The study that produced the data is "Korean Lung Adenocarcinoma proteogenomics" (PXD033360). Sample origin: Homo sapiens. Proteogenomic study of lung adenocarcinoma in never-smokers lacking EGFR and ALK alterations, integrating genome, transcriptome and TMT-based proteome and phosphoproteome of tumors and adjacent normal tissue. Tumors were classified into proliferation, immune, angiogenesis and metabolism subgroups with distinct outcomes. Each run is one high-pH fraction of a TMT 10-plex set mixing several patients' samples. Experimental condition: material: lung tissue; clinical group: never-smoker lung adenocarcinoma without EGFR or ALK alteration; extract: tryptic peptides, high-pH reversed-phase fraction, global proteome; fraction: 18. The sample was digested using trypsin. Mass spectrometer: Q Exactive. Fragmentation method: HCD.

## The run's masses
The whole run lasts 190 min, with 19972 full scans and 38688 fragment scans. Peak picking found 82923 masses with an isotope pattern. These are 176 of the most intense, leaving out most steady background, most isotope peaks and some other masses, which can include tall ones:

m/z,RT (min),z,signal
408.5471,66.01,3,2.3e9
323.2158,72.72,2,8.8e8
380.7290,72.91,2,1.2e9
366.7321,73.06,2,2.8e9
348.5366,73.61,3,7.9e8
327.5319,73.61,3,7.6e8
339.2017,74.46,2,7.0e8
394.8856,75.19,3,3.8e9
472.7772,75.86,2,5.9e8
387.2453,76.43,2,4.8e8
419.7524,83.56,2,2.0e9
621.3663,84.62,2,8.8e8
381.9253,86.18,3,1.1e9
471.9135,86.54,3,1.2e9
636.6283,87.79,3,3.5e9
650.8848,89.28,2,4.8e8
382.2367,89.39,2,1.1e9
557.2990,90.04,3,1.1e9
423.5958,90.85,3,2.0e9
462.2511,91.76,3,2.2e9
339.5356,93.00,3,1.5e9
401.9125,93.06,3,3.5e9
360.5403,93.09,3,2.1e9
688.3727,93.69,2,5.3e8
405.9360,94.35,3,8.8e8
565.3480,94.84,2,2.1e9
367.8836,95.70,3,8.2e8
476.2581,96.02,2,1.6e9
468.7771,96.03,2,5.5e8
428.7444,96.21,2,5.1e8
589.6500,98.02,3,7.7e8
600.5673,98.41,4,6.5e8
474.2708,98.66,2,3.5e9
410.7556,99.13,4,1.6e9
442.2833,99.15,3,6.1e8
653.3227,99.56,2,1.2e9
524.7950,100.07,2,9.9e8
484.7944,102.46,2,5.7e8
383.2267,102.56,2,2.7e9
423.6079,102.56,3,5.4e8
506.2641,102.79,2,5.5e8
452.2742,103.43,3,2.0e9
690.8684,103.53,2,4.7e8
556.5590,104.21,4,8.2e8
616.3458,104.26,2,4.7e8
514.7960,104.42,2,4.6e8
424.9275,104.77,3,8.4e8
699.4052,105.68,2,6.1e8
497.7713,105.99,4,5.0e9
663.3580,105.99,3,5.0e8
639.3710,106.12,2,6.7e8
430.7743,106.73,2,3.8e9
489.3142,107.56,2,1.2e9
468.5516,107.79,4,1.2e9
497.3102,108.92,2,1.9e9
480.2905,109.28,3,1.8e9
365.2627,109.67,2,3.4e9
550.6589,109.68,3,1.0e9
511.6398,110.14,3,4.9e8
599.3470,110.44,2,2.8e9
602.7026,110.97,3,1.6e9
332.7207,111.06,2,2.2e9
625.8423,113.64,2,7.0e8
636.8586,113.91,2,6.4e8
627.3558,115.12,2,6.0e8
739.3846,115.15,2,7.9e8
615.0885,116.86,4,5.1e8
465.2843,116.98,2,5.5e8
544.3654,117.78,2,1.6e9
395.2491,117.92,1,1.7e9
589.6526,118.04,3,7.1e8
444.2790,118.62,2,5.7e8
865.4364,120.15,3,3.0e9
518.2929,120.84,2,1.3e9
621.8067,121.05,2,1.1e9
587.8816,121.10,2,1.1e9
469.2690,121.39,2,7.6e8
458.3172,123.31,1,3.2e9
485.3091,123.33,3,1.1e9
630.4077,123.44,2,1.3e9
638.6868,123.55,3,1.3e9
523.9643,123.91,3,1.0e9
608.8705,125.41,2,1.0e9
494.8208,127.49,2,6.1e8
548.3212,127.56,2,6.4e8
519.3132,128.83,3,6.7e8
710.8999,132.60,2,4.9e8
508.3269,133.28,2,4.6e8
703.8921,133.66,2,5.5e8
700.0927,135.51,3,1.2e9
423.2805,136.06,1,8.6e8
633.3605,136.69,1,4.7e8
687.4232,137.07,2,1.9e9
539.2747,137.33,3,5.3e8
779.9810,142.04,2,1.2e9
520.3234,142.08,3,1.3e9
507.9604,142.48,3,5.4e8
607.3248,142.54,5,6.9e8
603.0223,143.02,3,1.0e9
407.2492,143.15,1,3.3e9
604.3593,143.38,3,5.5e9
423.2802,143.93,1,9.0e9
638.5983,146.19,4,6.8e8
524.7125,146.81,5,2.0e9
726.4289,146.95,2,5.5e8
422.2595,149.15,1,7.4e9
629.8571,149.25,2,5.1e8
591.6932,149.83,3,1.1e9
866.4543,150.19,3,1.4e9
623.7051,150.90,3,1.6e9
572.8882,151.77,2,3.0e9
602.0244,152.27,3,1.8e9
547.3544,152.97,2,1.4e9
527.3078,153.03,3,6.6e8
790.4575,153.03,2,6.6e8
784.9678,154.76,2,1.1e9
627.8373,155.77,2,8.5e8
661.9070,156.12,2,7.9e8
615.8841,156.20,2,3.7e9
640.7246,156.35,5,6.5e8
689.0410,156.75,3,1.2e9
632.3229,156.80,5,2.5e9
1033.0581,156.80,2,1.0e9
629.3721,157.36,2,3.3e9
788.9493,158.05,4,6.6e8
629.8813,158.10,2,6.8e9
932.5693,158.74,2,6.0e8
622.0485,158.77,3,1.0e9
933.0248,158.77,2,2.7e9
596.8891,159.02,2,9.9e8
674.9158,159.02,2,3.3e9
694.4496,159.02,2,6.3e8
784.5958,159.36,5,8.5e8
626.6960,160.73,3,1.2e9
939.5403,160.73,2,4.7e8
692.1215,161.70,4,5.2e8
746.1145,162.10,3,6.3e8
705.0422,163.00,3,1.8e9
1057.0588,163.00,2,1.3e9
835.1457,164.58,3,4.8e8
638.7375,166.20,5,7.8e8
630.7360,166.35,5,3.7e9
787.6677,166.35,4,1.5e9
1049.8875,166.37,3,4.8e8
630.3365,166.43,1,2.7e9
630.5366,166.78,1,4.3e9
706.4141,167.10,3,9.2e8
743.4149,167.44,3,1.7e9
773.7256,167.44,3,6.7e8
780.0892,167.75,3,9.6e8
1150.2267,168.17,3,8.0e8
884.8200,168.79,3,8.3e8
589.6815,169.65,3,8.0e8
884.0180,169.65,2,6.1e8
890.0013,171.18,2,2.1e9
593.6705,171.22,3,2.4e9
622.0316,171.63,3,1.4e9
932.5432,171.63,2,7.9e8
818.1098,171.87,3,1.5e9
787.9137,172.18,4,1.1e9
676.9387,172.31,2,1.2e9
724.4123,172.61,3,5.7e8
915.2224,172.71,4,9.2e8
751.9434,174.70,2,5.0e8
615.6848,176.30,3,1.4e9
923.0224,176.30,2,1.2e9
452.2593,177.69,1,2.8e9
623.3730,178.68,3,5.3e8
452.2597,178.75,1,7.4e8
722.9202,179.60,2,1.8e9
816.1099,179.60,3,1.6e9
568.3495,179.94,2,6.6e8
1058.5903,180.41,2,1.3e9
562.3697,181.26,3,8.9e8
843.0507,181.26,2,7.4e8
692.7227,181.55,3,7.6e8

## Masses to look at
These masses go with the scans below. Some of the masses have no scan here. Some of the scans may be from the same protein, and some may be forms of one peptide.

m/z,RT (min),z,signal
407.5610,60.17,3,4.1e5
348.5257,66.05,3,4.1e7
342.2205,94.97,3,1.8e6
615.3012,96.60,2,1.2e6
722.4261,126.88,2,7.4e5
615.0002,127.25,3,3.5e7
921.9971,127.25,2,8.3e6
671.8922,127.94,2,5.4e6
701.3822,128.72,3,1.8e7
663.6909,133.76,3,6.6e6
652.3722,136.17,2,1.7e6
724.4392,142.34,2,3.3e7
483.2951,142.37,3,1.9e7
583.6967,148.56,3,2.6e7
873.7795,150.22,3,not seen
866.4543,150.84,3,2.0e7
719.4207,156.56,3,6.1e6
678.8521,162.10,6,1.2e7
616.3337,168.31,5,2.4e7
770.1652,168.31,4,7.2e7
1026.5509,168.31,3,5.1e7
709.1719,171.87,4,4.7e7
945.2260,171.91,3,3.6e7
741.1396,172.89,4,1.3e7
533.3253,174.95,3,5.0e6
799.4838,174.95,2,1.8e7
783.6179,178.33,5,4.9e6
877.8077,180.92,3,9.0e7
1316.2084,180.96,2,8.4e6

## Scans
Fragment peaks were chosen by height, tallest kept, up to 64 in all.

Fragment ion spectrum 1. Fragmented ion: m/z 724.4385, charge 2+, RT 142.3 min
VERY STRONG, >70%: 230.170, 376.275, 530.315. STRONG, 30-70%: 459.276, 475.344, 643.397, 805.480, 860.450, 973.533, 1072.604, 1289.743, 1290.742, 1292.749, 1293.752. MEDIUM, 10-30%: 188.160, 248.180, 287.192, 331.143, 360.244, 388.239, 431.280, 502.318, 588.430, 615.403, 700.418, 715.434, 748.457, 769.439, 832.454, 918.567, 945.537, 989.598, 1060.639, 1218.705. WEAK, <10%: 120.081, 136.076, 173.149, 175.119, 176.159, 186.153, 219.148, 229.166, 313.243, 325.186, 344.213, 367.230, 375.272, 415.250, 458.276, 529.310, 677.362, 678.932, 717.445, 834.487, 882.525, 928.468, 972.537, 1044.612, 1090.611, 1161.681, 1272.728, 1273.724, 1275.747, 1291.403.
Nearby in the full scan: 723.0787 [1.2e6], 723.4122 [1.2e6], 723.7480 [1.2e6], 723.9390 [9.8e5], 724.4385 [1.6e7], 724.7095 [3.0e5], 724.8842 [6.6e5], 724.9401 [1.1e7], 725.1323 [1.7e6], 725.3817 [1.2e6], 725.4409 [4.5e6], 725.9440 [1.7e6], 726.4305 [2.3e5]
Best candidate: (tmt)-GTAALGC(cam)LVK(tmt) - near certain
Labelled peaks: 376.275 y1 +K(tmt) | 475.344 y2 +V | 588.430 y3 +L | 748.457 y4 +C(cam) | 805.480 y5 +G | 918.567 y6 +L | 989.598 y7 +A | 1060.639 y8 +A | 1161.681 y9 +T | 287.192 b1 +(tmt)-G | 388.239 b2 +T | 459.276 b3 +A | 530.315 b4 +A | 643.397 b5 +L | 700.418 b6 +G | 860.450 b7 +C(cam) | 973.533 b8 +L | 1072.604 b9 +V | 360.244 a2 | 431.280 a3 | 502.318 a4 | 615.403 a5 | 832.454 a7 | 945.537 a8 | 1044.612 a9 | 715.434 prec-H2O++ | 331.143 int LGC(cam) | 230.170 whole tag

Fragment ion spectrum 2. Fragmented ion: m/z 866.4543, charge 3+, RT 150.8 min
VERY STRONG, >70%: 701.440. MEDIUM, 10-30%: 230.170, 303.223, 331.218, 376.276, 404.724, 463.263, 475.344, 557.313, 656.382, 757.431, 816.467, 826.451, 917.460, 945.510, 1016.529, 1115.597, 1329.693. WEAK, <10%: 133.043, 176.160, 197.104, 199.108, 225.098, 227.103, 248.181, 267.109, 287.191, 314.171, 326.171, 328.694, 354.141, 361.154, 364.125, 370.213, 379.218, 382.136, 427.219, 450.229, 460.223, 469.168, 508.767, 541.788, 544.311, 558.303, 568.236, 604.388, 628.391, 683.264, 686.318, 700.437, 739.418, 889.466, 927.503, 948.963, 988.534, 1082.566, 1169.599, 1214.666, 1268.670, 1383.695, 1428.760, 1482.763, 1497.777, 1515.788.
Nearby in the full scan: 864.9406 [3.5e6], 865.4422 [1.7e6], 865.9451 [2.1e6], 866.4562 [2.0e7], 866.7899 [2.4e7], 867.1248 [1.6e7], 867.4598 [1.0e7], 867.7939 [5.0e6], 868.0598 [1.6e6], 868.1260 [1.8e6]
Best candidate: (tmt)-TPEVTC(cam)VVVDVSHEDPEVK(tmt) - near certain
Labelled peaks: 376.276 y1 +K(tmt) | 475.344 y2 +V | 604.388 y3 +E | 701.440 y4 +P | 816.467 y5 +D | 945.510 y6 +E | 1082.566 y7 +H | 541.788 y7++ | 1169.599 y8 +S | 1268.670 y9 +V | 1383.695 y10 +D | 1482.763 y11 +V | 331.218 b1 +(tmt)-T | 557.313 b3 +PE | 656.382 b4 +V | 757.431 b5 +T | 917.460 b6 +C(cam) | 1016.529 b7 +V | 1115.597 b8 +V | 1214.666 b9 +V | 1329.693 b10 +D | 1428.760 b11 +V | 1515.788 b12 +S | 948.963 b15++ +HED | 927.503 y6-H2O | 739.418 b5-H2O | 1497.777 b12-H2O | 303.223 a1 | 628.391 a4 | 889.466 a6 | 988.534 a7 | 197.104 int SH-CO | 199.108 int PE-CO | 225.098 int SH | 227.103 int PE | 267.109 int HE | 314.171 int VVD | 326.171 int PEV | 354.141 int SHE | 361.154 int VTC(cam) | 364.125 int HED-H2O | 382.136 int HED | 427.219 int PEVT | 460.223 int VTC(cam)V | 469.168 int SHED | 686.318 int PEVTC(cam)V | 133.043 imm(C(cam)) | 230.170 whole tag

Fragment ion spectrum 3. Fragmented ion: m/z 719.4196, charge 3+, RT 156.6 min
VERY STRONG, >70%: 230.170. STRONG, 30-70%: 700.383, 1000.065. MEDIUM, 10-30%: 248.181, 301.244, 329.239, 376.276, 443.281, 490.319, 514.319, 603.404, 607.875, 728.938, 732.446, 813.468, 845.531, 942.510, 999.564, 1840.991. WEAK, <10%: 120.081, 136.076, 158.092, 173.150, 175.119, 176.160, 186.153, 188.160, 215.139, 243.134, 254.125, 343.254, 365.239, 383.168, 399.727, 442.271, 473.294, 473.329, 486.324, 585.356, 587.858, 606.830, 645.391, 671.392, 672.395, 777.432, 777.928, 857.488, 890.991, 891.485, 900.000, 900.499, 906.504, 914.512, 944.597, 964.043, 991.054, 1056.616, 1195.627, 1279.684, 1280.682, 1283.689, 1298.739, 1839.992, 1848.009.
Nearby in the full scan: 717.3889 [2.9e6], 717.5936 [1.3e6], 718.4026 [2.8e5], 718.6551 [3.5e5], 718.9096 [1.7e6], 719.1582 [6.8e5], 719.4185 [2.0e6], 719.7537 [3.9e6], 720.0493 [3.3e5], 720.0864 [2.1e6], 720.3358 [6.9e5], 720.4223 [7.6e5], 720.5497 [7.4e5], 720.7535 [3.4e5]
Best candidate: (tmt)-VNAADIENRVLELNK(tmt) - near certain
Labelled peaks: 376.276 y1 +K(tmt) | 490.319 y2 +N | 603.404 y3 +L | 732.446 y4 +E | 845.531 y5 +L | 944.597 y6 +V | 607.875 y8++ +NR | 672.395 y9++ +E | 728.938 y10++ +I | 857.488 y13++ +AAD | 914.512 y14++ +N | 329.239 b1 +(tmt)-V | 443.281 b2 +N | 514.319 b3 +A | 585.356 b4 +A | 700.383 b5 +D | 813.468 b6 +I | 942.510 b7 +E | 606.830 b9++ +NR | 777.432 b12++ +VLE | 890.991 b14++ +LN | 473.294 y2-NH3 | 1195.627 b9-NH3 | 301.244 a1 | 486.324 a3 | 215.139 int IE-CO | 243.134 int IE | 230.170 whole tag | 777.928 b12++ M+1 | 891.485 b14++ M+1

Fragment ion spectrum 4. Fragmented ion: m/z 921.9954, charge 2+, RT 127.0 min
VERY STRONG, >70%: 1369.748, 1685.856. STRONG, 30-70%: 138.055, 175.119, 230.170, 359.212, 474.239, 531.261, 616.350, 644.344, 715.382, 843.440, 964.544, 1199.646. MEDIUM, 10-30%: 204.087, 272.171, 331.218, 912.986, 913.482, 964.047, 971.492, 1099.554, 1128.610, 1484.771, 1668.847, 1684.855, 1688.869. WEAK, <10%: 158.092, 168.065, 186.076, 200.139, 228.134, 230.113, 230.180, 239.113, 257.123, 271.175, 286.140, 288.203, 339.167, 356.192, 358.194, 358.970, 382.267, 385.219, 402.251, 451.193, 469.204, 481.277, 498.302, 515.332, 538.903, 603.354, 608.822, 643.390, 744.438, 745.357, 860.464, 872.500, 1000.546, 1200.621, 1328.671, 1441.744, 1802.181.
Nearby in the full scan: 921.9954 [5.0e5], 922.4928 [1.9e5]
Best candidate: (tmt)-EDGLAQQQTQLNLR - near certain
Labelled peaks: 175.119 y1 +R | 288.203 y2 +L | 402.251 y3 +N | 515.332 y4 +L | 643.390 y5 +Q | 744.438 y6 +T | 872.500 y7 +Q | 1000.546 y8 +Q | 1128.610 y9 +Q | 1199.646 y10 +A | 1369.748 y12 +GL | 1484.771 y13 +D | 359.212 b1 +(tmt)-E | 474.239 b2 +D | 531.261 b3 +G | 644.344 b4 +L | 715.382 b5 +A | 843.440 b6 +Q | 971.492 b7 +Q | 1099.554 b8 +Q | 1200.621 b9 +T | 1328.671 b10 +Q | 1441.744 b11 +L | 1668.847 b13 +NL | 158.092 y1-NH3 | 271.175 y2-NH3 | 385.219 y3-NH3 | 498.302 y4-NH3 | 331.218 a1 | 616.350 a4 | 912.986 prec-H2O++ | 913.482 prec-NH3++ | 200.139 int LN-CO | 228.134 int LN | 230.113 int QT | 257.123 int QQ | 286.140 int DGL | 356.192 int QLN | 230.170 whole tag

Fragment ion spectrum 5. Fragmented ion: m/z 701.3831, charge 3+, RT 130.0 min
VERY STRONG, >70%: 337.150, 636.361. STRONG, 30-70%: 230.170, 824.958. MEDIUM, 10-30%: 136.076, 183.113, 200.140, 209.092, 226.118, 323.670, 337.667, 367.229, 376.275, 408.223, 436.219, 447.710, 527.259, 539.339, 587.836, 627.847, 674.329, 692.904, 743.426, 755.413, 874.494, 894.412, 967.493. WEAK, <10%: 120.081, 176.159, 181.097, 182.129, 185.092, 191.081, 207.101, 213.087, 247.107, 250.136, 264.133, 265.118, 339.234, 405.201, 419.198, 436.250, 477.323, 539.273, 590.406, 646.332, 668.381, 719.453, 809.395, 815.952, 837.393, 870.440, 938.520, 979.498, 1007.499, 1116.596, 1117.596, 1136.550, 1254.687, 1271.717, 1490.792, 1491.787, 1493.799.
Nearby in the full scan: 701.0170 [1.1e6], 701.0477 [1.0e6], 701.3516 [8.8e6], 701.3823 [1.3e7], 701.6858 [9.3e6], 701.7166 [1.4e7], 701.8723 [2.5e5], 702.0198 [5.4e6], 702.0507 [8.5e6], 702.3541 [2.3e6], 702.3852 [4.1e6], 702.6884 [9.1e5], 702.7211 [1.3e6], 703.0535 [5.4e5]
Best candidate: EPQVYTLPPSRDELTK(tmt) - near certain
Labelled peaks: 376.275 y1 +K(tmt) | 477.323 y2 +T | 590.406 y3 +L | 719.453 y4 +E | 587.836 y8++ | 1271.717 y9 +P | 636.361 y9++ | 692.904 y10++ +L | 743.426 y11++ +T | 824.958 y12++ +Y | 874.494 y13++ +V | 938.520 y14++ +Q | 1254.687 y9-NH3 | 627.847 y9-NH3++ | 815.952 y12-H2O++ | 209.092 b2-H2O | 337.150 b3-H2O | 436.219 b4-H2O | 185.092 int PS | 226.118 int PQ | 247.107 int YT-H2O | 265.118 int YT | 136.076 imm(Y) | 230.170 whole tag

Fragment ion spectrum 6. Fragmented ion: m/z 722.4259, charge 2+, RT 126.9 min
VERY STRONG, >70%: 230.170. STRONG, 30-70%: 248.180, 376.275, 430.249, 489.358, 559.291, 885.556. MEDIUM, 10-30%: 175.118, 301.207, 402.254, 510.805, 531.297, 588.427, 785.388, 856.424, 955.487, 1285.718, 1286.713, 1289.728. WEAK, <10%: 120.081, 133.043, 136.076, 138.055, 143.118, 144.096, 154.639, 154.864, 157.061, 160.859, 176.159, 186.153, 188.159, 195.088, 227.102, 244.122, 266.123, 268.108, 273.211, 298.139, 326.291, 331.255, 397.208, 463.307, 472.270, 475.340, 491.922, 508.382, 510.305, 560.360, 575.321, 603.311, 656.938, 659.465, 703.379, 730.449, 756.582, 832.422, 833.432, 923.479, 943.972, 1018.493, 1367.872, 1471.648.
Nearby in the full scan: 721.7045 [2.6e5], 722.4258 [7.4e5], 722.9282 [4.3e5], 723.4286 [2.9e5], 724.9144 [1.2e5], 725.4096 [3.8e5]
Best candidate: (tmt)-AEEPEAVLK(tmt) - near certain
Labelled peaks: 376.275 y1 +K(tmt) | 489.358 y2 +L | 588.427 y3 +V | 659.465 y4 +A | 885.556 y6 +PE | 301.207 b1 +(tmt)-A | 430.249 b2 +E | 559.291 b3 +E | 785.388 b5 +PE | 856.424 b6 +A | 955.487 b7 +V | 273.211 a1 | 402.254 a2 | 531.297 a3 | 227.102 int EP | 298.139 int PEA | 397.208 int PEAV | 230.170 whole tag

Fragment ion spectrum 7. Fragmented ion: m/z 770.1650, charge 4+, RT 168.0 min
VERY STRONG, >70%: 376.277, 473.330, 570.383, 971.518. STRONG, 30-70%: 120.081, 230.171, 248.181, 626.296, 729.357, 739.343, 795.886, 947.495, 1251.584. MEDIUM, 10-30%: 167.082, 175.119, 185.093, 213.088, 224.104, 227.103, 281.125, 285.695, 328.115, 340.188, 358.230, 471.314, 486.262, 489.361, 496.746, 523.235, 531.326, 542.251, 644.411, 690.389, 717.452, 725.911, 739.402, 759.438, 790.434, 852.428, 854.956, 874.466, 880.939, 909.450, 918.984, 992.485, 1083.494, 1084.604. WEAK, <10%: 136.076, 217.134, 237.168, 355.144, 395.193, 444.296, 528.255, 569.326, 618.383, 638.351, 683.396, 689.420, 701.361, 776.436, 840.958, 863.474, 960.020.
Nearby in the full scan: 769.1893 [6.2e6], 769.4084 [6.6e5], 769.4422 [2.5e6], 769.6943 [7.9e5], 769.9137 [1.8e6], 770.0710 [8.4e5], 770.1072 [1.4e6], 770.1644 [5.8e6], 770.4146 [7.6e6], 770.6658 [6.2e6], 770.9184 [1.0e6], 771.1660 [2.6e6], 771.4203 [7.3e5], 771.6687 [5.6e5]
Best candidate: (tmt)-THTC(cam)PPC(cam)PAPELLGGPSVFLFPPK(tmt) - near certain
Labelled peaks: 376.277 y1 +K(tmt) | 473.330 y2 +P | 237.168 y2++ | 570.383 y3 +P | 285.695 y3++ | 717.452 y4 +F | 569.326 b3 +(tmt)-THT | 729.357 b4 +C(cam) | 1083.494 b7 +PPC(cam) | 542.251 b7++ | 1251.584 b9 +PA | 626.296 b9++ | 739.343 b11++ +PE | 795.886 b12++ +L | 852.428 b13++ +L | 880.939 b14++ +G | 909.450 b15++ +G | 992.485 b17-H2O++ | 701.361 a4 | 167.082 int PS-H2O | 185.093 int PS | 227.103 int PE | 340.188 int PEL | 355.144 int C(cam)PP | 395.193 int PAPE | 523.235 int PPC(cam)PA | 120.081 imm(F) | 230.171 whole tag

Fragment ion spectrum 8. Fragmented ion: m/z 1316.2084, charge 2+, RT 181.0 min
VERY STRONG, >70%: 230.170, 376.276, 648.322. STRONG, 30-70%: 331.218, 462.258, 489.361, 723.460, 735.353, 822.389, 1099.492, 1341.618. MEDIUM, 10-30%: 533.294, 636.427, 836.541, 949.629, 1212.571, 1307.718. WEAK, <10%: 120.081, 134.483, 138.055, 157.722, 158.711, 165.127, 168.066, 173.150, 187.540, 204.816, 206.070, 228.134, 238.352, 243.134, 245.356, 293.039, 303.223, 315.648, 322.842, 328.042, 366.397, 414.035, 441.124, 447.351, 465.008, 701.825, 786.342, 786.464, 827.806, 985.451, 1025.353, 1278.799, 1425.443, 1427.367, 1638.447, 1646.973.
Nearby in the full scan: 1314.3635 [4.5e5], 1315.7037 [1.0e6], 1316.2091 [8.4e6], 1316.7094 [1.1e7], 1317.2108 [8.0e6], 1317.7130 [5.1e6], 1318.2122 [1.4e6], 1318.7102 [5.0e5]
Best candidate: (tmt)-TMADSSYNLEVQNILSFLK(tmt) - near certain
Labelled peaks: 376.276 y1 +K(tmt) | 489.361 y2 +L | 636.427 y3 +F | 723.460 y4 +S | 836.541 y5 +L | 949.629 y6 +I | 1646.973 y12 | 331.218 b1 +(tmt)-T | 462.258 b2 +M | 533.294 b3 +A | 648.322 b4 +D | 735.353 b5 +S | 822.389 b6 +S | 985.451 b7 +Y | 1099.492 b8 +N | 1212.571 b9 +L | 1341.618 b10 +E | 303.223 a1 | 228.134 int NL | 243.134 int LE | 120.081 imm(F) | 230.170 whole tag

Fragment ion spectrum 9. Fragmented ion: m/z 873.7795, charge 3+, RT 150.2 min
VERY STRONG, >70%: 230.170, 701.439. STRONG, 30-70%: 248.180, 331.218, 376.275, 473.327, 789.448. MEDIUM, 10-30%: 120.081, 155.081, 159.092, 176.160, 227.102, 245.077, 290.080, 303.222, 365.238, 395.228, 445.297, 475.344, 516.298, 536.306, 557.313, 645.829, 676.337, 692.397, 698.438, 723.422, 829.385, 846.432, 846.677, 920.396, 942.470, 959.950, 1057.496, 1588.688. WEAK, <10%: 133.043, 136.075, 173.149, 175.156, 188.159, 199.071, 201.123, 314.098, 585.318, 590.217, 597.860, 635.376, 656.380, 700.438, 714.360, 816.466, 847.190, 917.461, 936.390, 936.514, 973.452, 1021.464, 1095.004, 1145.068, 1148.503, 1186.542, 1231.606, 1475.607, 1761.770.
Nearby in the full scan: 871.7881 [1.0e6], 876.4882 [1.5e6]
Best candidate: (tmt)-TPEVTC(cam)VVVDVSHEDPEVK(tmt), carrying a sodium ion in place of a proton (+21.982 Da) at an undetermined site - toss-up
Labelled peaks: 376.275 y1 +K(tmt) | 475.344 y2 +V | 701.439 y4 +PE | 816.466 y5 +D | 1145.068 y18++ | 331.218 b1 +(tmt)-T | 557.313 b3 +PE | 656.380 b4 +V | 917.461 b6 +TC(cam) | 959.950 b15++ | 303.222 a1 | 133.043 imm(C(cam)) | 230.170 whole tag

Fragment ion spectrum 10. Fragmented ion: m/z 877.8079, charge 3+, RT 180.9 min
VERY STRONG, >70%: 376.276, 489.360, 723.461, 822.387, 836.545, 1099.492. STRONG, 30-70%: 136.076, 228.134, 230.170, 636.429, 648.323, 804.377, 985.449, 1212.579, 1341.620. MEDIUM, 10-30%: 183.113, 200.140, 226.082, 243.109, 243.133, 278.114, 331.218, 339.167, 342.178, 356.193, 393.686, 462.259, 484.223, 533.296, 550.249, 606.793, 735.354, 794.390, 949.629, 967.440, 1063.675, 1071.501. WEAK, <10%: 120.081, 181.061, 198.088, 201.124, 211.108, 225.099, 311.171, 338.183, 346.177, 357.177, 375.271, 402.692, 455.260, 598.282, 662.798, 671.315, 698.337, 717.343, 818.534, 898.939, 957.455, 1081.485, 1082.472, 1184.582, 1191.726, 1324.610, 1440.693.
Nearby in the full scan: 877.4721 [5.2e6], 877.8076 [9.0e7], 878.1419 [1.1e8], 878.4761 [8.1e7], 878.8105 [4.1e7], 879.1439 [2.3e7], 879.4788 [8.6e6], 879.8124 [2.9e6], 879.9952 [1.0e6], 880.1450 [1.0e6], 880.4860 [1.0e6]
The same neutral mass as scan 8, at another charge and at about the same time. Shared peaks include scan 8's b9, b10, y1, y2, y3, y4, y5 and y6.
Best candidate: (tmt)-TMADSSYNLEVQNILSFLK(tmt) - near certain
Labelled peaks: 376.276 y1 +K(tmt) | 489.360 y2 +L | 636.429 y3 +F | 723.461 y4 +S | 836.545 y5 +L | 949.629 y6 +I | 1063.675 y7 +N | 1191.726 y8 +Q | 331.218 b1 +(tmt)-T | 462.259 b2 +M | 533.296 b3 +A | 648.323 b4 +D | 735.354 b5 +S | 822.387 b6 +S | 985.449 b7 +Y | 1099.492 b8 +N | 1212.579 b9 +L | 1341.620 b10 +E | 1440.693 b11 +V | 818.534 y5-H2O | 717.343 b5-H2O | 804.377 b6-H2O | 967.440 b7-H2O | 1081.485 b8-H2O | 1082.472 b8-NH3 | 794.390 a6 | 957.455 a7 | 1071.501 a8 | 1184.582 a9 | 183.113 int LS-H2O | 200.140 int NL-CO | 201.124 int LS | 228.134 int NL | 243.109 int QN | 243.133 int LE | 278.114 int YN | 339.167 int NLE-H2O | 342.178 int VQN | 356.193 int QNI | 357.177 int NLE | 455.260 int VQNI | 120.081 imm(F) | 136.076 imm(Y) | 230.170 whole tag

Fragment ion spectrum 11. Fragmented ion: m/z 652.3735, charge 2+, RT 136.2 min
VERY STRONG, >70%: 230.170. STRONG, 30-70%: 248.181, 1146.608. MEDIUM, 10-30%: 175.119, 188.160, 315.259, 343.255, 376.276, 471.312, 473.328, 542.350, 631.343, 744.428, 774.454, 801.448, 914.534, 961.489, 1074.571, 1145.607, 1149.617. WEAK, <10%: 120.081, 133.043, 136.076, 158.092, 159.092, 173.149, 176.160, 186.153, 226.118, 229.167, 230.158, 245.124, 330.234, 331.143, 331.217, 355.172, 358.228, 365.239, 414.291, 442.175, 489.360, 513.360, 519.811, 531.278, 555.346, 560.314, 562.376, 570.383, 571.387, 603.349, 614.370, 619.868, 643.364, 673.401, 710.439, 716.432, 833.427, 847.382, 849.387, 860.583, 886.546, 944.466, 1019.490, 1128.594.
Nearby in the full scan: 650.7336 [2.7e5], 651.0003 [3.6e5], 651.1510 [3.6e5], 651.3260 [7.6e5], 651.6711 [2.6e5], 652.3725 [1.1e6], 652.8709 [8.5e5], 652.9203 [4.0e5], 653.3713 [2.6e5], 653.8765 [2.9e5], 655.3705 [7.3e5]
Best candidate: (tmt)-LQC(cam)LGLQSR - near certain
Labelled peaks: 175.119 y1 +R | 560.314 y5 | 673.401 y6 +L | 833.427 y7 +C(cam) | 961.489 y8 +Q | 343.255 b1 +(tmt)-L | 471.312 b2 +Q | 631.343 b3 +C(cam) | 744.428 b4 +L | 801.448 b5 +G | 914.534 b6 +L | 158.092 y1-NH3 | 245.124 y2-NH3 | 944.466 y8-NH3 | 315.259 a1 | 603.349 a3 | 716.432 a4 | 643.364 prec-H2O++ | 331.143 int C(cam)LG | 133.043 imm(C(cam)) | 230.170 whole tag

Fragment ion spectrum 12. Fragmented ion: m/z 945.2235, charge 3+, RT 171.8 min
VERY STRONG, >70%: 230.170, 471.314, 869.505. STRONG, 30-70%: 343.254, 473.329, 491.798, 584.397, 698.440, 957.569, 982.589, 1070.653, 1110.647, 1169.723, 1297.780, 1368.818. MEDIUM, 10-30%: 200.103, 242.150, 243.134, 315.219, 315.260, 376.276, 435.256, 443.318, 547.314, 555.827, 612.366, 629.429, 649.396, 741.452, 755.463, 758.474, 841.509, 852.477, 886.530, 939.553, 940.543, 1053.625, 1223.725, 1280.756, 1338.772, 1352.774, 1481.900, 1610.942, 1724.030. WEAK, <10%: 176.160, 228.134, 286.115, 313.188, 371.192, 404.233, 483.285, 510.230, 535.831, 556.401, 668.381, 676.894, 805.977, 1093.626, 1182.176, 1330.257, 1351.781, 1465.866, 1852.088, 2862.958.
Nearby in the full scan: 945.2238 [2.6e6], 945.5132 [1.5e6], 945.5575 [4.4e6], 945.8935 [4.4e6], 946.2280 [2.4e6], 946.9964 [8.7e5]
Best candidate: (tmt)-LQLNGNLQLELAQVLAQERPK(tmt) - near certain
Labelled peaks: 376.276 y1 +K(tmt) | 473.329 y2 +P | 629.429 y3 +R | 315.219 y3++ | 758.474 y4 +E | 886.530 y5 +Q | 957.569 y6 +A | 1070.653 y7 +L | 535.831 y7++ | 1169.723 y8 +V | 1297.780 y9 +Q | 649.396 y9++ | 1368.818 y10 +A | 1481.900 y11 +L | 741.452 y11++ | 1610.942 y12 +E | 805.977 y12++ | 1724.030 y13 +L | 1852.088 y14 +Q | 1182.176 y19++ | 343.254 b1 +(tmt)-L | 471.314 b2 +Q | 584.397 b3 +L | 698.440 b4 +N | 755.463 b5 +G | 869.505 b6 +N | 982.589 b7 +L | 1110.647 b8 +Q | 1223.725 b9 +L | 1352.774 b10 +E | 1465.866 b11 +L | 435.256 y5-NH3++ | 940.543 y6-NH3 | 1053.625 y7-NH3 | 1280.756 y9-NH3 | 1351.781 y10-NH3 | 852.477 b6-NH3 | 1093.626 b8-NH3 | 315.260 a1 | 443.318 a2 | 556.401 a3 | 841.509 a6 | 939.553 prec-NH3+++ | 200.103 int AQ | 228.134 int LN | 242.150 int QL | 243.134 int LE | 286.115 int NGN | 313.188 int LAQ | 371.192 int QLE | 230.170 whole tag

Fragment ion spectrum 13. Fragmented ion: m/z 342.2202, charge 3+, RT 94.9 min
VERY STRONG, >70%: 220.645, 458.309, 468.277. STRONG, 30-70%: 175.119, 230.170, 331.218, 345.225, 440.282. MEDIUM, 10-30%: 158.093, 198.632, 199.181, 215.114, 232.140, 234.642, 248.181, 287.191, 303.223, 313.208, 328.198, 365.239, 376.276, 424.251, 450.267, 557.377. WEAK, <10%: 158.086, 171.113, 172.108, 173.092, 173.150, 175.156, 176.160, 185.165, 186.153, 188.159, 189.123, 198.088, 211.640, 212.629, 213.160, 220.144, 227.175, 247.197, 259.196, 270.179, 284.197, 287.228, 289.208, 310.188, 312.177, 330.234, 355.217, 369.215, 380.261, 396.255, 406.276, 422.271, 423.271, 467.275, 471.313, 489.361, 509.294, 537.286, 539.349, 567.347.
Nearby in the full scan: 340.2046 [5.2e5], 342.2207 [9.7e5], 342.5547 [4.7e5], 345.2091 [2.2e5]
Best candidate: (tmt)-THVLLGR - near certain
Labelled peaks: 175.119 y1 +R | 232.140 y2 +G | 345.225 y3 +L | 458.309 y4 +L | 557.377 y5 +V | 331.218 b1 +(tmt)-T | 468.277 b2 +H | 234.642 b2++ | 567.347 b3 +V | 158.093 y1-NH3 | 215.114 y2-NH3 | 328.198 y3-NH3 | 450.267 b2-H2O | 303.223 a1 | 440.282 a2 | 539.349 a3 | 171.113 int LG | 185.165 int VL-CO | 199.181 int LL-CO | 213.160 int VL | 227.175 int LL | 284.197 int LLG | 230.170 whole tag

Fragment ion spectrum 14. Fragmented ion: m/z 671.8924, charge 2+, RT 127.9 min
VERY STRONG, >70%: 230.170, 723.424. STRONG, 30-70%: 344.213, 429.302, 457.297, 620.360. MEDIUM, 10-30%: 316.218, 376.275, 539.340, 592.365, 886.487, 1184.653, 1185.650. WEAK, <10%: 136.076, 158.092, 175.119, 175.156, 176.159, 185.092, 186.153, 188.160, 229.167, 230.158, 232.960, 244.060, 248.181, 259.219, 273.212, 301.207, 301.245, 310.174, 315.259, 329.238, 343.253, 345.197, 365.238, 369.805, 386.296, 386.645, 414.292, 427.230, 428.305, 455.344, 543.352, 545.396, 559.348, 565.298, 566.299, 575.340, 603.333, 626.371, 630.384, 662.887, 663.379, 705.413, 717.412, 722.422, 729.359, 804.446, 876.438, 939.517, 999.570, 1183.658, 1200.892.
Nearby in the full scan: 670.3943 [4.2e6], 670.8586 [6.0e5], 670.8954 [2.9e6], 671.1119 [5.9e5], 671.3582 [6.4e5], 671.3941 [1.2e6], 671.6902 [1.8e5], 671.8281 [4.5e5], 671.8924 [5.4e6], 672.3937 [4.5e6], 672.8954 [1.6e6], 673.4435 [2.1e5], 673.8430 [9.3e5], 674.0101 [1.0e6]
Best candidate: (tmt)-NLYPSYK(tmt) - near certain
Labelled peaks: 376.275 y1 +K(tmt) | 539.340 y2 +Y | 626.371 y3 +S | 723.424 y4 +P | 886.487 y5 +Y | 999.570 y6 +L | 344.213 b1 +(tmt)-N | 457.297 b2 +L | 620.360 b3 +Y | 717.412 b4 +P | 804.446 b5 +S | 705.413 y4-H2O | 603.333 b3-NH3 | 316.218 a1 | 429.302 a2 | 592.365 a3 | 662.887 prec-H2O++ | 663.379 prec-NH3++ | 185.092 int PS | 136.076 imm(Y) | 230.170 whole tag

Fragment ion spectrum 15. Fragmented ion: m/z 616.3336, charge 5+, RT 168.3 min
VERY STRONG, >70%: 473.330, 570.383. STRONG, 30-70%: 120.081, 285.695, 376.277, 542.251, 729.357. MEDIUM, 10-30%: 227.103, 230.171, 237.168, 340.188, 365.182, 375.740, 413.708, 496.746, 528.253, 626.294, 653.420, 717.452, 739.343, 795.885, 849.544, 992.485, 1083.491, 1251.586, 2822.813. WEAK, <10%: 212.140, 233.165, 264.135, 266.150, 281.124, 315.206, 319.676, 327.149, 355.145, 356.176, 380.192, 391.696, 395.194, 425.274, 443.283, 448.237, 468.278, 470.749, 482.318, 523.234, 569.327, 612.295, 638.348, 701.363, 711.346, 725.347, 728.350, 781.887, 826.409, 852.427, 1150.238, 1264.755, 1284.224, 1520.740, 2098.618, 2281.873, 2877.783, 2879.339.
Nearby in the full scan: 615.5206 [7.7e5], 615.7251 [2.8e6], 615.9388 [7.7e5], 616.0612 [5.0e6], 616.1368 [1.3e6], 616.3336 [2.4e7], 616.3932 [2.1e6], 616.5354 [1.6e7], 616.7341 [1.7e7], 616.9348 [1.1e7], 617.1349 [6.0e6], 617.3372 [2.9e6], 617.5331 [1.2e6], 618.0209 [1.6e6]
Same neutral mass as scan 7, in a different charge state and at about the same time. The peaks in common include scan 7's b12++, b13++, y1, y2, y2++, y3, y3++ and y4.
Best candidate: (tmt)-THTC(cam)PPC(cam)PAPELLGGPSVFLFPPK(tmt) - near certain
Labelled peaks: 376.277 y1 +K(tmt) | 473.330 y2 +P | 237.168 y2++ | 570.383 y3 +P | 285.695 y3++ | 717.452 y4 +F | 468.278 b2 +(tmt)-TH | 569.327 b3 +T | 729.357 b4 +C(cam) | 365.182 b4++ | 826.409 b5 +P | 413.708 b5++ | 1083.491 b7 +PC(cam) | 542.251 b7++ | 1251.586 b9 +PA | 626.294 b9++ | 739.343 b11++ +PE | 795.885 b12++ +L | 852.427 b13++ +L | 711.346 b4-H2O | 356.176 b4-H2O++ | 992.485 b17-H2O++ | 701.363 a4 | 227.103 int PE | 266.150 int PAP | 340.188 int PEL | 355.145 int C(cam)PP | 395.194 int PAPE | 523.234 int PPC(cam)PA | 120.081 imm(F) | 230.171 whole tag

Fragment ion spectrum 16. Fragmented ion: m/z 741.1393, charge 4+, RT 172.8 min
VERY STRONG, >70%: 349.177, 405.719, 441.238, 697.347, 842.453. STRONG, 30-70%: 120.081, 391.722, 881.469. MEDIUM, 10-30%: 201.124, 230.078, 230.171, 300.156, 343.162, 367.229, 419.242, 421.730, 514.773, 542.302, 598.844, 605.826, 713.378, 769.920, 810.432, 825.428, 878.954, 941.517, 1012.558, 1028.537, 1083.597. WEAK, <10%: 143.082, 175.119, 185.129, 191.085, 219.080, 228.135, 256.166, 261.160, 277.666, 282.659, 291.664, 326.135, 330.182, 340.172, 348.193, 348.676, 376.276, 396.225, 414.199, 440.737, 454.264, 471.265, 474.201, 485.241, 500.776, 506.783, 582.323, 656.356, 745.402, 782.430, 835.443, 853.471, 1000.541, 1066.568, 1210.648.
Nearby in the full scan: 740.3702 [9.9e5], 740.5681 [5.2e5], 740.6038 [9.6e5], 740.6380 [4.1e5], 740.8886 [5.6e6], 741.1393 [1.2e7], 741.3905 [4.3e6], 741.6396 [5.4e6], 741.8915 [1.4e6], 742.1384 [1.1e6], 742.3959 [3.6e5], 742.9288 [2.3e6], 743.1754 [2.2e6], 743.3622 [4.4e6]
Best candidate: (tmt)-HSQDLAFLSMLNDIAAVPATAM(ox)PFR - toss-up; or (tmt)-HSQDLAFLSM(ox)LNDIAAVPATAMPFR - long shot
Same sequence; the site is what is uncertain.
Labelled peaks (first sequence): 175.119 y1 +R | 419.242 y3 +PF | 367.229 b1 +(tmt)-H | 454.264 b2 +S | 582.323 b3 +Q | 291.664 b3++ | 697.347 b4 +D | 349.177 b4++ | 810.432 b5 +L | 405.719 b5++ | 881.469 b6 +A | 441.238 b6++ | 1028.537 b7 +F | 514.773 b7++ | 745.402 y7-CH4SO | 842.453 y8-CH4SO | 941.517 y9-CH4SO | 1012.558 y10-CH4SO | 1083.597 y11-CH4SO | 282.659 b3-H2O++ | 340.172 b4-H2O++ | 1210.648 b9-H2O | 605.826 b9-H2O++ | 853.471 a6 | 1000.541 a7 | 143.082 int AA | 185.129 int LA | 191.085 int SM-CO | 201.124 int LS | 219.080 int SM | 228.135 int LN | 230.078 int ND | 256.166 int IAA | 261.160 int FL | 300.156 int DLA | 330.182 int FLS-H2O | 343.162 int LND | 348.193 int FLS | 414.199 int NDIA | 474.201 int MLND | 120.081 imm(F) | 230.171 whole tag

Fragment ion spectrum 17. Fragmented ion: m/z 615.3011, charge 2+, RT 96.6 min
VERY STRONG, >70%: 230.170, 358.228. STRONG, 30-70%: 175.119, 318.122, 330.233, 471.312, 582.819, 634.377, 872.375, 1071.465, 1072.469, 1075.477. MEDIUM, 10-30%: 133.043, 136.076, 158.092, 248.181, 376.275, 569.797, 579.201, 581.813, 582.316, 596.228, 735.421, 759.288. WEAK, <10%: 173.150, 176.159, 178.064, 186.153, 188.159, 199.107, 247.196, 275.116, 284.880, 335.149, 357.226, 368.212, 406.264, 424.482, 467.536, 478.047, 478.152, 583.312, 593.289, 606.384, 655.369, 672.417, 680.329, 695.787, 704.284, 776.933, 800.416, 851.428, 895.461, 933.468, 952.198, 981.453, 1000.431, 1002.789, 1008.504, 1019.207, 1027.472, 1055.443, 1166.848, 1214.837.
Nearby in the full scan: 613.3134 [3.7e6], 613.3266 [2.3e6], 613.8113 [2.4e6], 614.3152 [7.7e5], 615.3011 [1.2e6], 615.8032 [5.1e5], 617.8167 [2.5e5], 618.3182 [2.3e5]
Best candidate: (tmt)-QIYTC(cam)C(cam)R - near certain
Labelled peaks: 175.119 y1 +R | 335.149 y2 +C(cam) | 596.228 y4 +TC(cam) | 759.288 y5 +Y | 872.375 y6 +I | 358.228 b1 +(tmt)-Q | 471.312 b2 +I | 634.377 b3 +Y | 735.421 b4 +T | 895.461 b5 +C(cam) | 158.092 y1-NH3 | 318.122 y2-NH3 | 478.152 y3-NH3 | 579.201 y4-NH3 | 330.233 a1 | 606.384 a3 | 133.043 imm(C(cam)) | 136.076 imm(Y) | 230.170 whole tag

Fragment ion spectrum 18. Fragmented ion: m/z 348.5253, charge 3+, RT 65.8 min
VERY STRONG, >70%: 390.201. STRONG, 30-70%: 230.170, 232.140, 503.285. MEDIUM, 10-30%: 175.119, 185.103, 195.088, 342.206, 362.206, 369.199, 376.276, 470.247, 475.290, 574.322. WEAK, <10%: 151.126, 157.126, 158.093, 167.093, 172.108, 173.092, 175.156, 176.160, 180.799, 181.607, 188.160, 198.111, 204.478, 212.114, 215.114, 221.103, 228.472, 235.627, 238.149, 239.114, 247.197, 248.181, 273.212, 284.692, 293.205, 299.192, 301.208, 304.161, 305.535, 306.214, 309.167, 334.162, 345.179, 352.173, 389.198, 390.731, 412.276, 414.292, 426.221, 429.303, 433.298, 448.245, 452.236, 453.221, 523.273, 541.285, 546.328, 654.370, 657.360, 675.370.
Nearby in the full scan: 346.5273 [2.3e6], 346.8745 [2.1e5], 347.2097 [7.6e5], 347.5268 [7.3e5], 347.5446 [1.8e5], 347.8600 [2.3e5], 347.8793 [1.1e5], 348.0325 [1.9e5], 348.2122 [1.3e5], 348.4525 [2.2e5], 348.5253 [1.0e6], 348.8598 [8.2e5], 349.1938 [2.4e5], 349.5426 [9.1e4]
Best candidate: (tmt)-C(cam)LATHGR - near certain
Labelled peaks: 175.119 y1 +R | 232.140 y2 +G | 369.199 y3 +H | 185.103 y3++ | 470.247 y4 +T | 235.627 y4++ | 541.285 y5 +A | 654.370 y6 +L | 390.201 b1 +(tmt)-C(cam) | 503.285 b2 +L | 574.322 b3 +A | 675.370 b4 +T | 158.093 y1-NH3 | 215.114 y2-NH3 | 352.173 y3-NH3 | 452.236 y4-H2O | 453.221 y4-NH3 | 523.273 y5-H2O | 657.360 b4-H2O | 426.221 b6-H2O++ | 362.206 a1 | 475.290 a2 | 546.328 a3 | 167.093 int HG-CO | 173.092 int AT | 195.088 int HG | 221.103 int TH-H2O | 239.114 int TH | 230.170 whole tag

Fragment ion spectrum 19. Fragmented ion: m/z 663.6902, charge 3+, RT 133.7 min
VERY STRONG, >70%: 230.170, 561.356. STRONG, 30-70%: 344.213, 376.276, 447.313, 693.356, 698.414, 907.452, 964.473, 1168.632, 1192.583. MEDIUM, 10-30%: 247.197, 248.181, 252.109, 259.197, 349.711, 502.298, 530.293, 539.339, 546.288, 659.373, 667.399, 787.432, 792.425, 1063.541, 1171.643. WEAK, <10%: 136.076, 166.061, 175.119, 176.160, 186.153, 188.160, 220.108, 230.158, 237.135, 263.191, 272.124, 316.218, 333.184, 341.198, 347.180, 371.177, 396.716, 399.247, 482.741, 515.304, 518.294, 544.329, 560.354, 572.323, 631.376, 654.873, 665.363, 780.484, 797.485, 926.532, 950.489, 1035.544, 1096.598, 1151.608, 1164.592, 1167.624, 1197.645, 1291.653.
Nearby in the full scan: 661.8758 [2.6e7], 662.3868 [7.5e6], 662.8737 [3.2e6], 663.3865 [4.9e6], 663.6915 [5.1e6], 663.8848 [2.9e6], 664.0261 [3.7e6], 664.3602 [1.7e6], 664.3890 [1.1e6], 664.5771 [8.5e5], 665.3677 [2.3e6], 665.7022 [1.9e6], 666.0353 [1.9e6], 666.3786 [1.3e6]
Best candidate: (tmt)-NWYVDGVEVHNAK(tmt) - near certain
Labelled peaks: 376.276 y1 +K(tmt) | 447.313 y2 +A | 561.356 y3 +N | 698.414 y4 +H | 349.711 y4++ | 797.485 y5 +V | 399.247 y5++ | 926.532 y6 +E | 1197.645 y9 +DGV | 344.213 b1 +(tmt)-N | 530.293 b2 +W | 693.356 b3 +Y | 792.425 b4 +V | 907.452 b5 +D | 964.473 b6 +G | 1063.541 b7 +V | 1192.583 b8 +E | 1291.653 b9 +V | 544.329 y3-NH3 | 341.198 y4-NH3++ | 316.218 a1 | 502.298 a2 | 665.363 a3 | 1035.544 a7 | 1164.592 a8 | 237.135 int VH | 252.109 int HN | 272.124 int VDG | 136.076 imm(Y) | 230.170 whole tag

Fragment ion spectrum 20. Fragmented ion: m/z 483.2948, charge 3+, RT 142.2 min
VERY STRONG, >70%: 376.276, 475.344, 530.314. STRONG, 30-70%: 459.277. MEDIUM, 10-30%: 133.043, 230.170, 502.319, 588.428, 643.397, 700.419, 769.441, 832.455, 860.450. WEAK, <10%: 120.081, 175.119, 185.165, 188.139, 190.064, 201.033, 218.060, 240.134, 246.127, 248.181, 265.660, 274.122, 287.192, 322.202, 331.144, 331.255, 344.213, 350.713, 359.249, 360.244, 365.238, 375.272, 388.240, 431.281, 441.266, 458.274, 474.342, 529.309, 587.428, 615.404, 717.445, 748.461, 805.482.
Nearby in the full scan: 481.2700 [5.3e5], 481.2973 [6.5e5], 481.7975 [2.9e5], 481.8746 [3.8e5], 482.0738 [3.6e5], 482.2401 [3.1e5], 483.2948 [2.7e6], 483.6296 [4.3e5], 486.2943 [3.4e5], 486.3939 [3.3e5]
Same neutral mass as scan 1, in a different charge state and at about the same time. Recurring here: scan 1's b5, b6, b7, y1, y2, y3, y4 and y5.
Best candidate: (tmt)-GTAALGC(cam)LVK(tmt) - near certain
Labelled peaks: 376.276 y1 +K(tmt) | 475.344 y2 +V | 588.428 y3 +L | 748.461 y4 +C(cam) | 805.482 y5 +G | 287.192 b1 +(tmt)-G | 388.240 b2 +T | 459.277 b3 +A | 530.314 b4 +A | 643.397 b5 +L | 700.419 b6 +G | 860.450 b7 +C(cam) | 359.249 y1-NH3 | 441.266 b3-H2O | 360.244 a2 | 431.281 a3 | 502.319 a4 | 615.404 a5 | 832.455 a7 | 190.064 int GC(cam)-CO | 218.060 int GC(cam) | 246.127 int C(cam)L-CO | 274.122 int C(cam)L | 331.144 int LGC(cam) | 133.043 imm(C(cam)) | 230.170 whole tag

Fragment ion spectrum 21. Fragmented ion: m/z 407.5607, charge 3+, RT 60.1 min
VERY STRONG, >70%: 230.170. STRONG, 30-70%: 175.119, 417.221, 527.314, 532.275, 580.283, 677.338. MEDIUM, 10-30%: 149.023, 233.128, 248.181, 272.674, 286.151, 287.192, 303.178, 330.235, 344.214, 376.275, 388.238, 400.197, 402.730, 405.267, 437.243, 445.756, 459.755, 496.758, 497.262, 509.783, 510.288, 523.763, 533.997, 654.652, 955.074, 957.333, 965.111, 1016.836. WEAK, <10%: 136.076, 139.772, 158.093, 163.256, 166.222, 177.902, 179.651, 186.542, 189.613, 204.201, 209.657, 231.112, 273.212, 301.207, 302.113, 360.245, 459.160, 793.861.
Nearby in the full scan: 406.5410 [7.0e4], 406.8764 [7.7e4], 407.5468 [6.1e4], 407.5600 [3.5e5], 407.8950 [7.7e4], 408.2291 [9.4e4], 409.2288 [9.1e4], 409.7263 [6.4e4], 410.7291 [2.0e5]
Best candidate: (tmt)-GTRPYNQR - near certain
Labelled peaks: 175.119 y1 +R | 303.178 y2 +Q | 417.221 y3 +N | 580.283 y4 +Y | 677.338 y5 +P | 287.192 b1 +(tmt)-G | 388.238 b2 +T | 272.674 b3++ +R | 402.730 b5++ +PY | 459.755 b6++ +N | 158.093 y1-NH3 | 286.151 y2-NH3 | 400.197 y3-NH3 | 527.314 b3-NH3 | 360.245 a2 | 136.076 imm(Y) | 230.170 whole tag

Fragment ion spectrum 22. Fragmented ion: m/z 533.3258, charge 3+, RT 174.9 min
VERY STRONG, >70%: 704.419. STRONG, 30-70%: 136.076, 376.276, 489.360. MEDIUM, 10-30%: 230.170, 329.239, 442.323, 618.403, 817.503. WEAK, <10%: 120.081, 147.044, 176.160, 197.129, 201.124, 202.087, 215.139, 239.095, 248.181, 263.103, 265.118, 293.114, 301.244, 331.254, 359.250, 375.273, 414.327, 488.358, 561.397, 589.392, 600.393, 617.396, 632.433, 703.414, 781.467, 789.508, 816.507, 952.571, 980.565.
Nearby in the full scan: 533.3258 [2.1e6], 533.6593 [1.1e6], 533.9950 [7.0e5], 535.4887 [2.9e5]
Best candidate: (tmt)-VLFDIYEIK(tmt) - near certain
Labelled peaks: 376.276 y1 +K(tmt) | 489.360 y2 +I | 618.403 y3 +E | 781.467 y4 +Y | 329.239 b1 +(tmt)-V | 442.323 b2 +L | 589.392 b3 +F | 704.419 b4 +D | 817.503 b5 +I | 980.565 b6 +Y | 359.250 y1-NH3 | 600.393 y3-H2O | 301.244 a1 | 414.327 a2 | 561.397 a3 | 789.508 a5 | 952.571 a6 | 263.103 int FD | 265.118 int YE-CO | 293.114 int YE | 120.081 imm(F) | 136.076 imm(Y) | 230.170 whole tag

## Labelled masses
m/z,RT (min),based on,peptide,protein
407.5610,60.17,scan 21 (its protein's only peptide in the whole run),(tmt)-GTRPYNQR,PLLP (rests on one peptide)
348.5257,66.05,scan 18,(tmt)-C(cam)LATHGR,FASN
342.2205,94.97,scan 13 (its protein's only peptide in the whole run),(tmt)-THVLLGR,MFSD9 (rests on one peptide)
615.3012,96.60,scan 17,(tmt)-QIYTC(cam)C(cam)R,PAAF1
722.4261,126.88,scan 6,(tmt)-AEEPEAVLK(tmt),FASN
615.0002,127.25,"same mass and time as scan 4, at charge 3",(tmt)-EDGLAQQQTQLNLR,FASN
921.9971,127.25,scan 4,(tmt)-EDGLAQQQTQLNLR,FASN
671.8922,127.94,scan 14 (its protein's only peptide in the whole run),(tmt)-NLYPSYK(tmt),GDA (rests on one peptide)
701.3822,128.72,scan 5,EPQVYTLPPSRDELTK(tmt),Immunoglobulin gamma-1 heavy chain (P0DOX5) (or a close relative)
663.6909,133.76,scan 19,(tmt)-NWYVDGVEVHNAK(tmt),Immunoglobulin gamma-1 heavy chain (P0DOX5) (or a close relative)
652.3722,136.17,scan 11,(tmt)-LQC(cam)LGLQSR,PAAF1
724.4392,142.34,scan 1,(tmt)-GTAALGC(cam)LVK(tmt),Immunoglobulin gamma-1 heavy chain (P0DOX5) (or a close relative)
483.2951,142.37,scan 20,(tmt)-GTAALGC(cam)LVK(tmt),Immunoglobulin gamma-1 heavy chain (P0DOX5) (or a close relative)
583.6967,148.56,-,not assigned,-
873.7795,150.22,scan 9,(tmt)-TPEVTC(cam)VVVDVSHEDPEVK(tmt) with a sodium ion in place of a proton (+21.982 Da); the site is not settled (only a guess),"Immunoglobulin gamma-1 heavy chain (P0DOX5) (or a close relative), if the peptide is right"
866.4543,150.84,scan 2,(tmt)-TPEVTC(cam)VVVDVSHEDPEVK(tmt),Immunoglobulin gamma-1 heavy chain (P0DOX5) (or a close relative)
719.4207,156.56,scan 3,(tmt)-VNAADIENRVLELNK(tmt),PTPN6
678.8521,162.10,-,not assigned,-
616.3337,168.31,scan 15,(tmt)-THTC(cam)PPC(cam)PAPELLGGPSVFLFPPK(tmt),Immunoglobulin gamma-1 heavy chain (P0DOX5) (or a close relative)
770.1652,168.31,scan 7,(tmt)-THTC(cam)PPC(cam)PAPELLGGPSVFLFPPK(tmt),Immunoglobulin gamma-1 heavy chain (P0DOX5) (or a close relative)
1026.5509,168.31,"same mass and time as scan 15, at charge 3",(tmt)-THTC(cam)PPC(cam)PAPELLGGPSVFLFPPK(tmt),Immunoglobulin gamma-1 heavy chain (P0DOX5) (or a close relative)
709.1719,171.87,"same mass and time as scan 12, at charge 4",(tmt)-LQLNGNLQLELAQVLAQERPK(tmt),FASN
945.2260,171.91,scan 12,(tmt)-LQLNGNLQLELAQVLAQERPK(tmt),FASN
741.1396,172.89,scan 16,(tmt)-HSQDLAFLSMLNDIAAVPATAM(ox)PFR (site uncertain),FASN
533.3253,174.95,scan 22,(tmt)-VLFDIYEIK(tmt),ANXA11
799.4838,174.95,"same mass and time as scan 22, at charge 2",(tmt)-VLFDIYEIK(tmt),ANXA11
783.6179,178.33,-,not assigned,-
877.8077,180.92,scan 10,(tmt)-TMADSSYNLEVQNILSFLK(tmt),FERMT2
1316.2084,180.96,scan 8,(tmt)-TMADSSYNLEVQNILSFLK(tmt),FERMT2

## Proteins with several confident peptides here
- Scans 1, 2, 5, 7, 15, 19 and 20: 5 peptides of Immunoglobulin gamma-1 heavy chain (P0DOX5). These scans cover residues 140-149, 225-248, 258-276, 278-290 and 347-362 of its 449 residues. Each could also come from a close relative. Scan 9 may belong here too.
- Scans 4, 6, 12, 16 and 18: 5 peptides of Fatty acid synthase (FASN, P49327). These scans cover residues 444-468, 1188-1208, 1759-1765, 1858-1866 and 2207-2220 of its 2511 residues.
- Scans 11 and 17: 2 peptides of Proteasomal ATPase-associated factor 1 (PAAF1, Q9BRP4). These scans cover residues 263-271 and 374-380 of its 392 residues.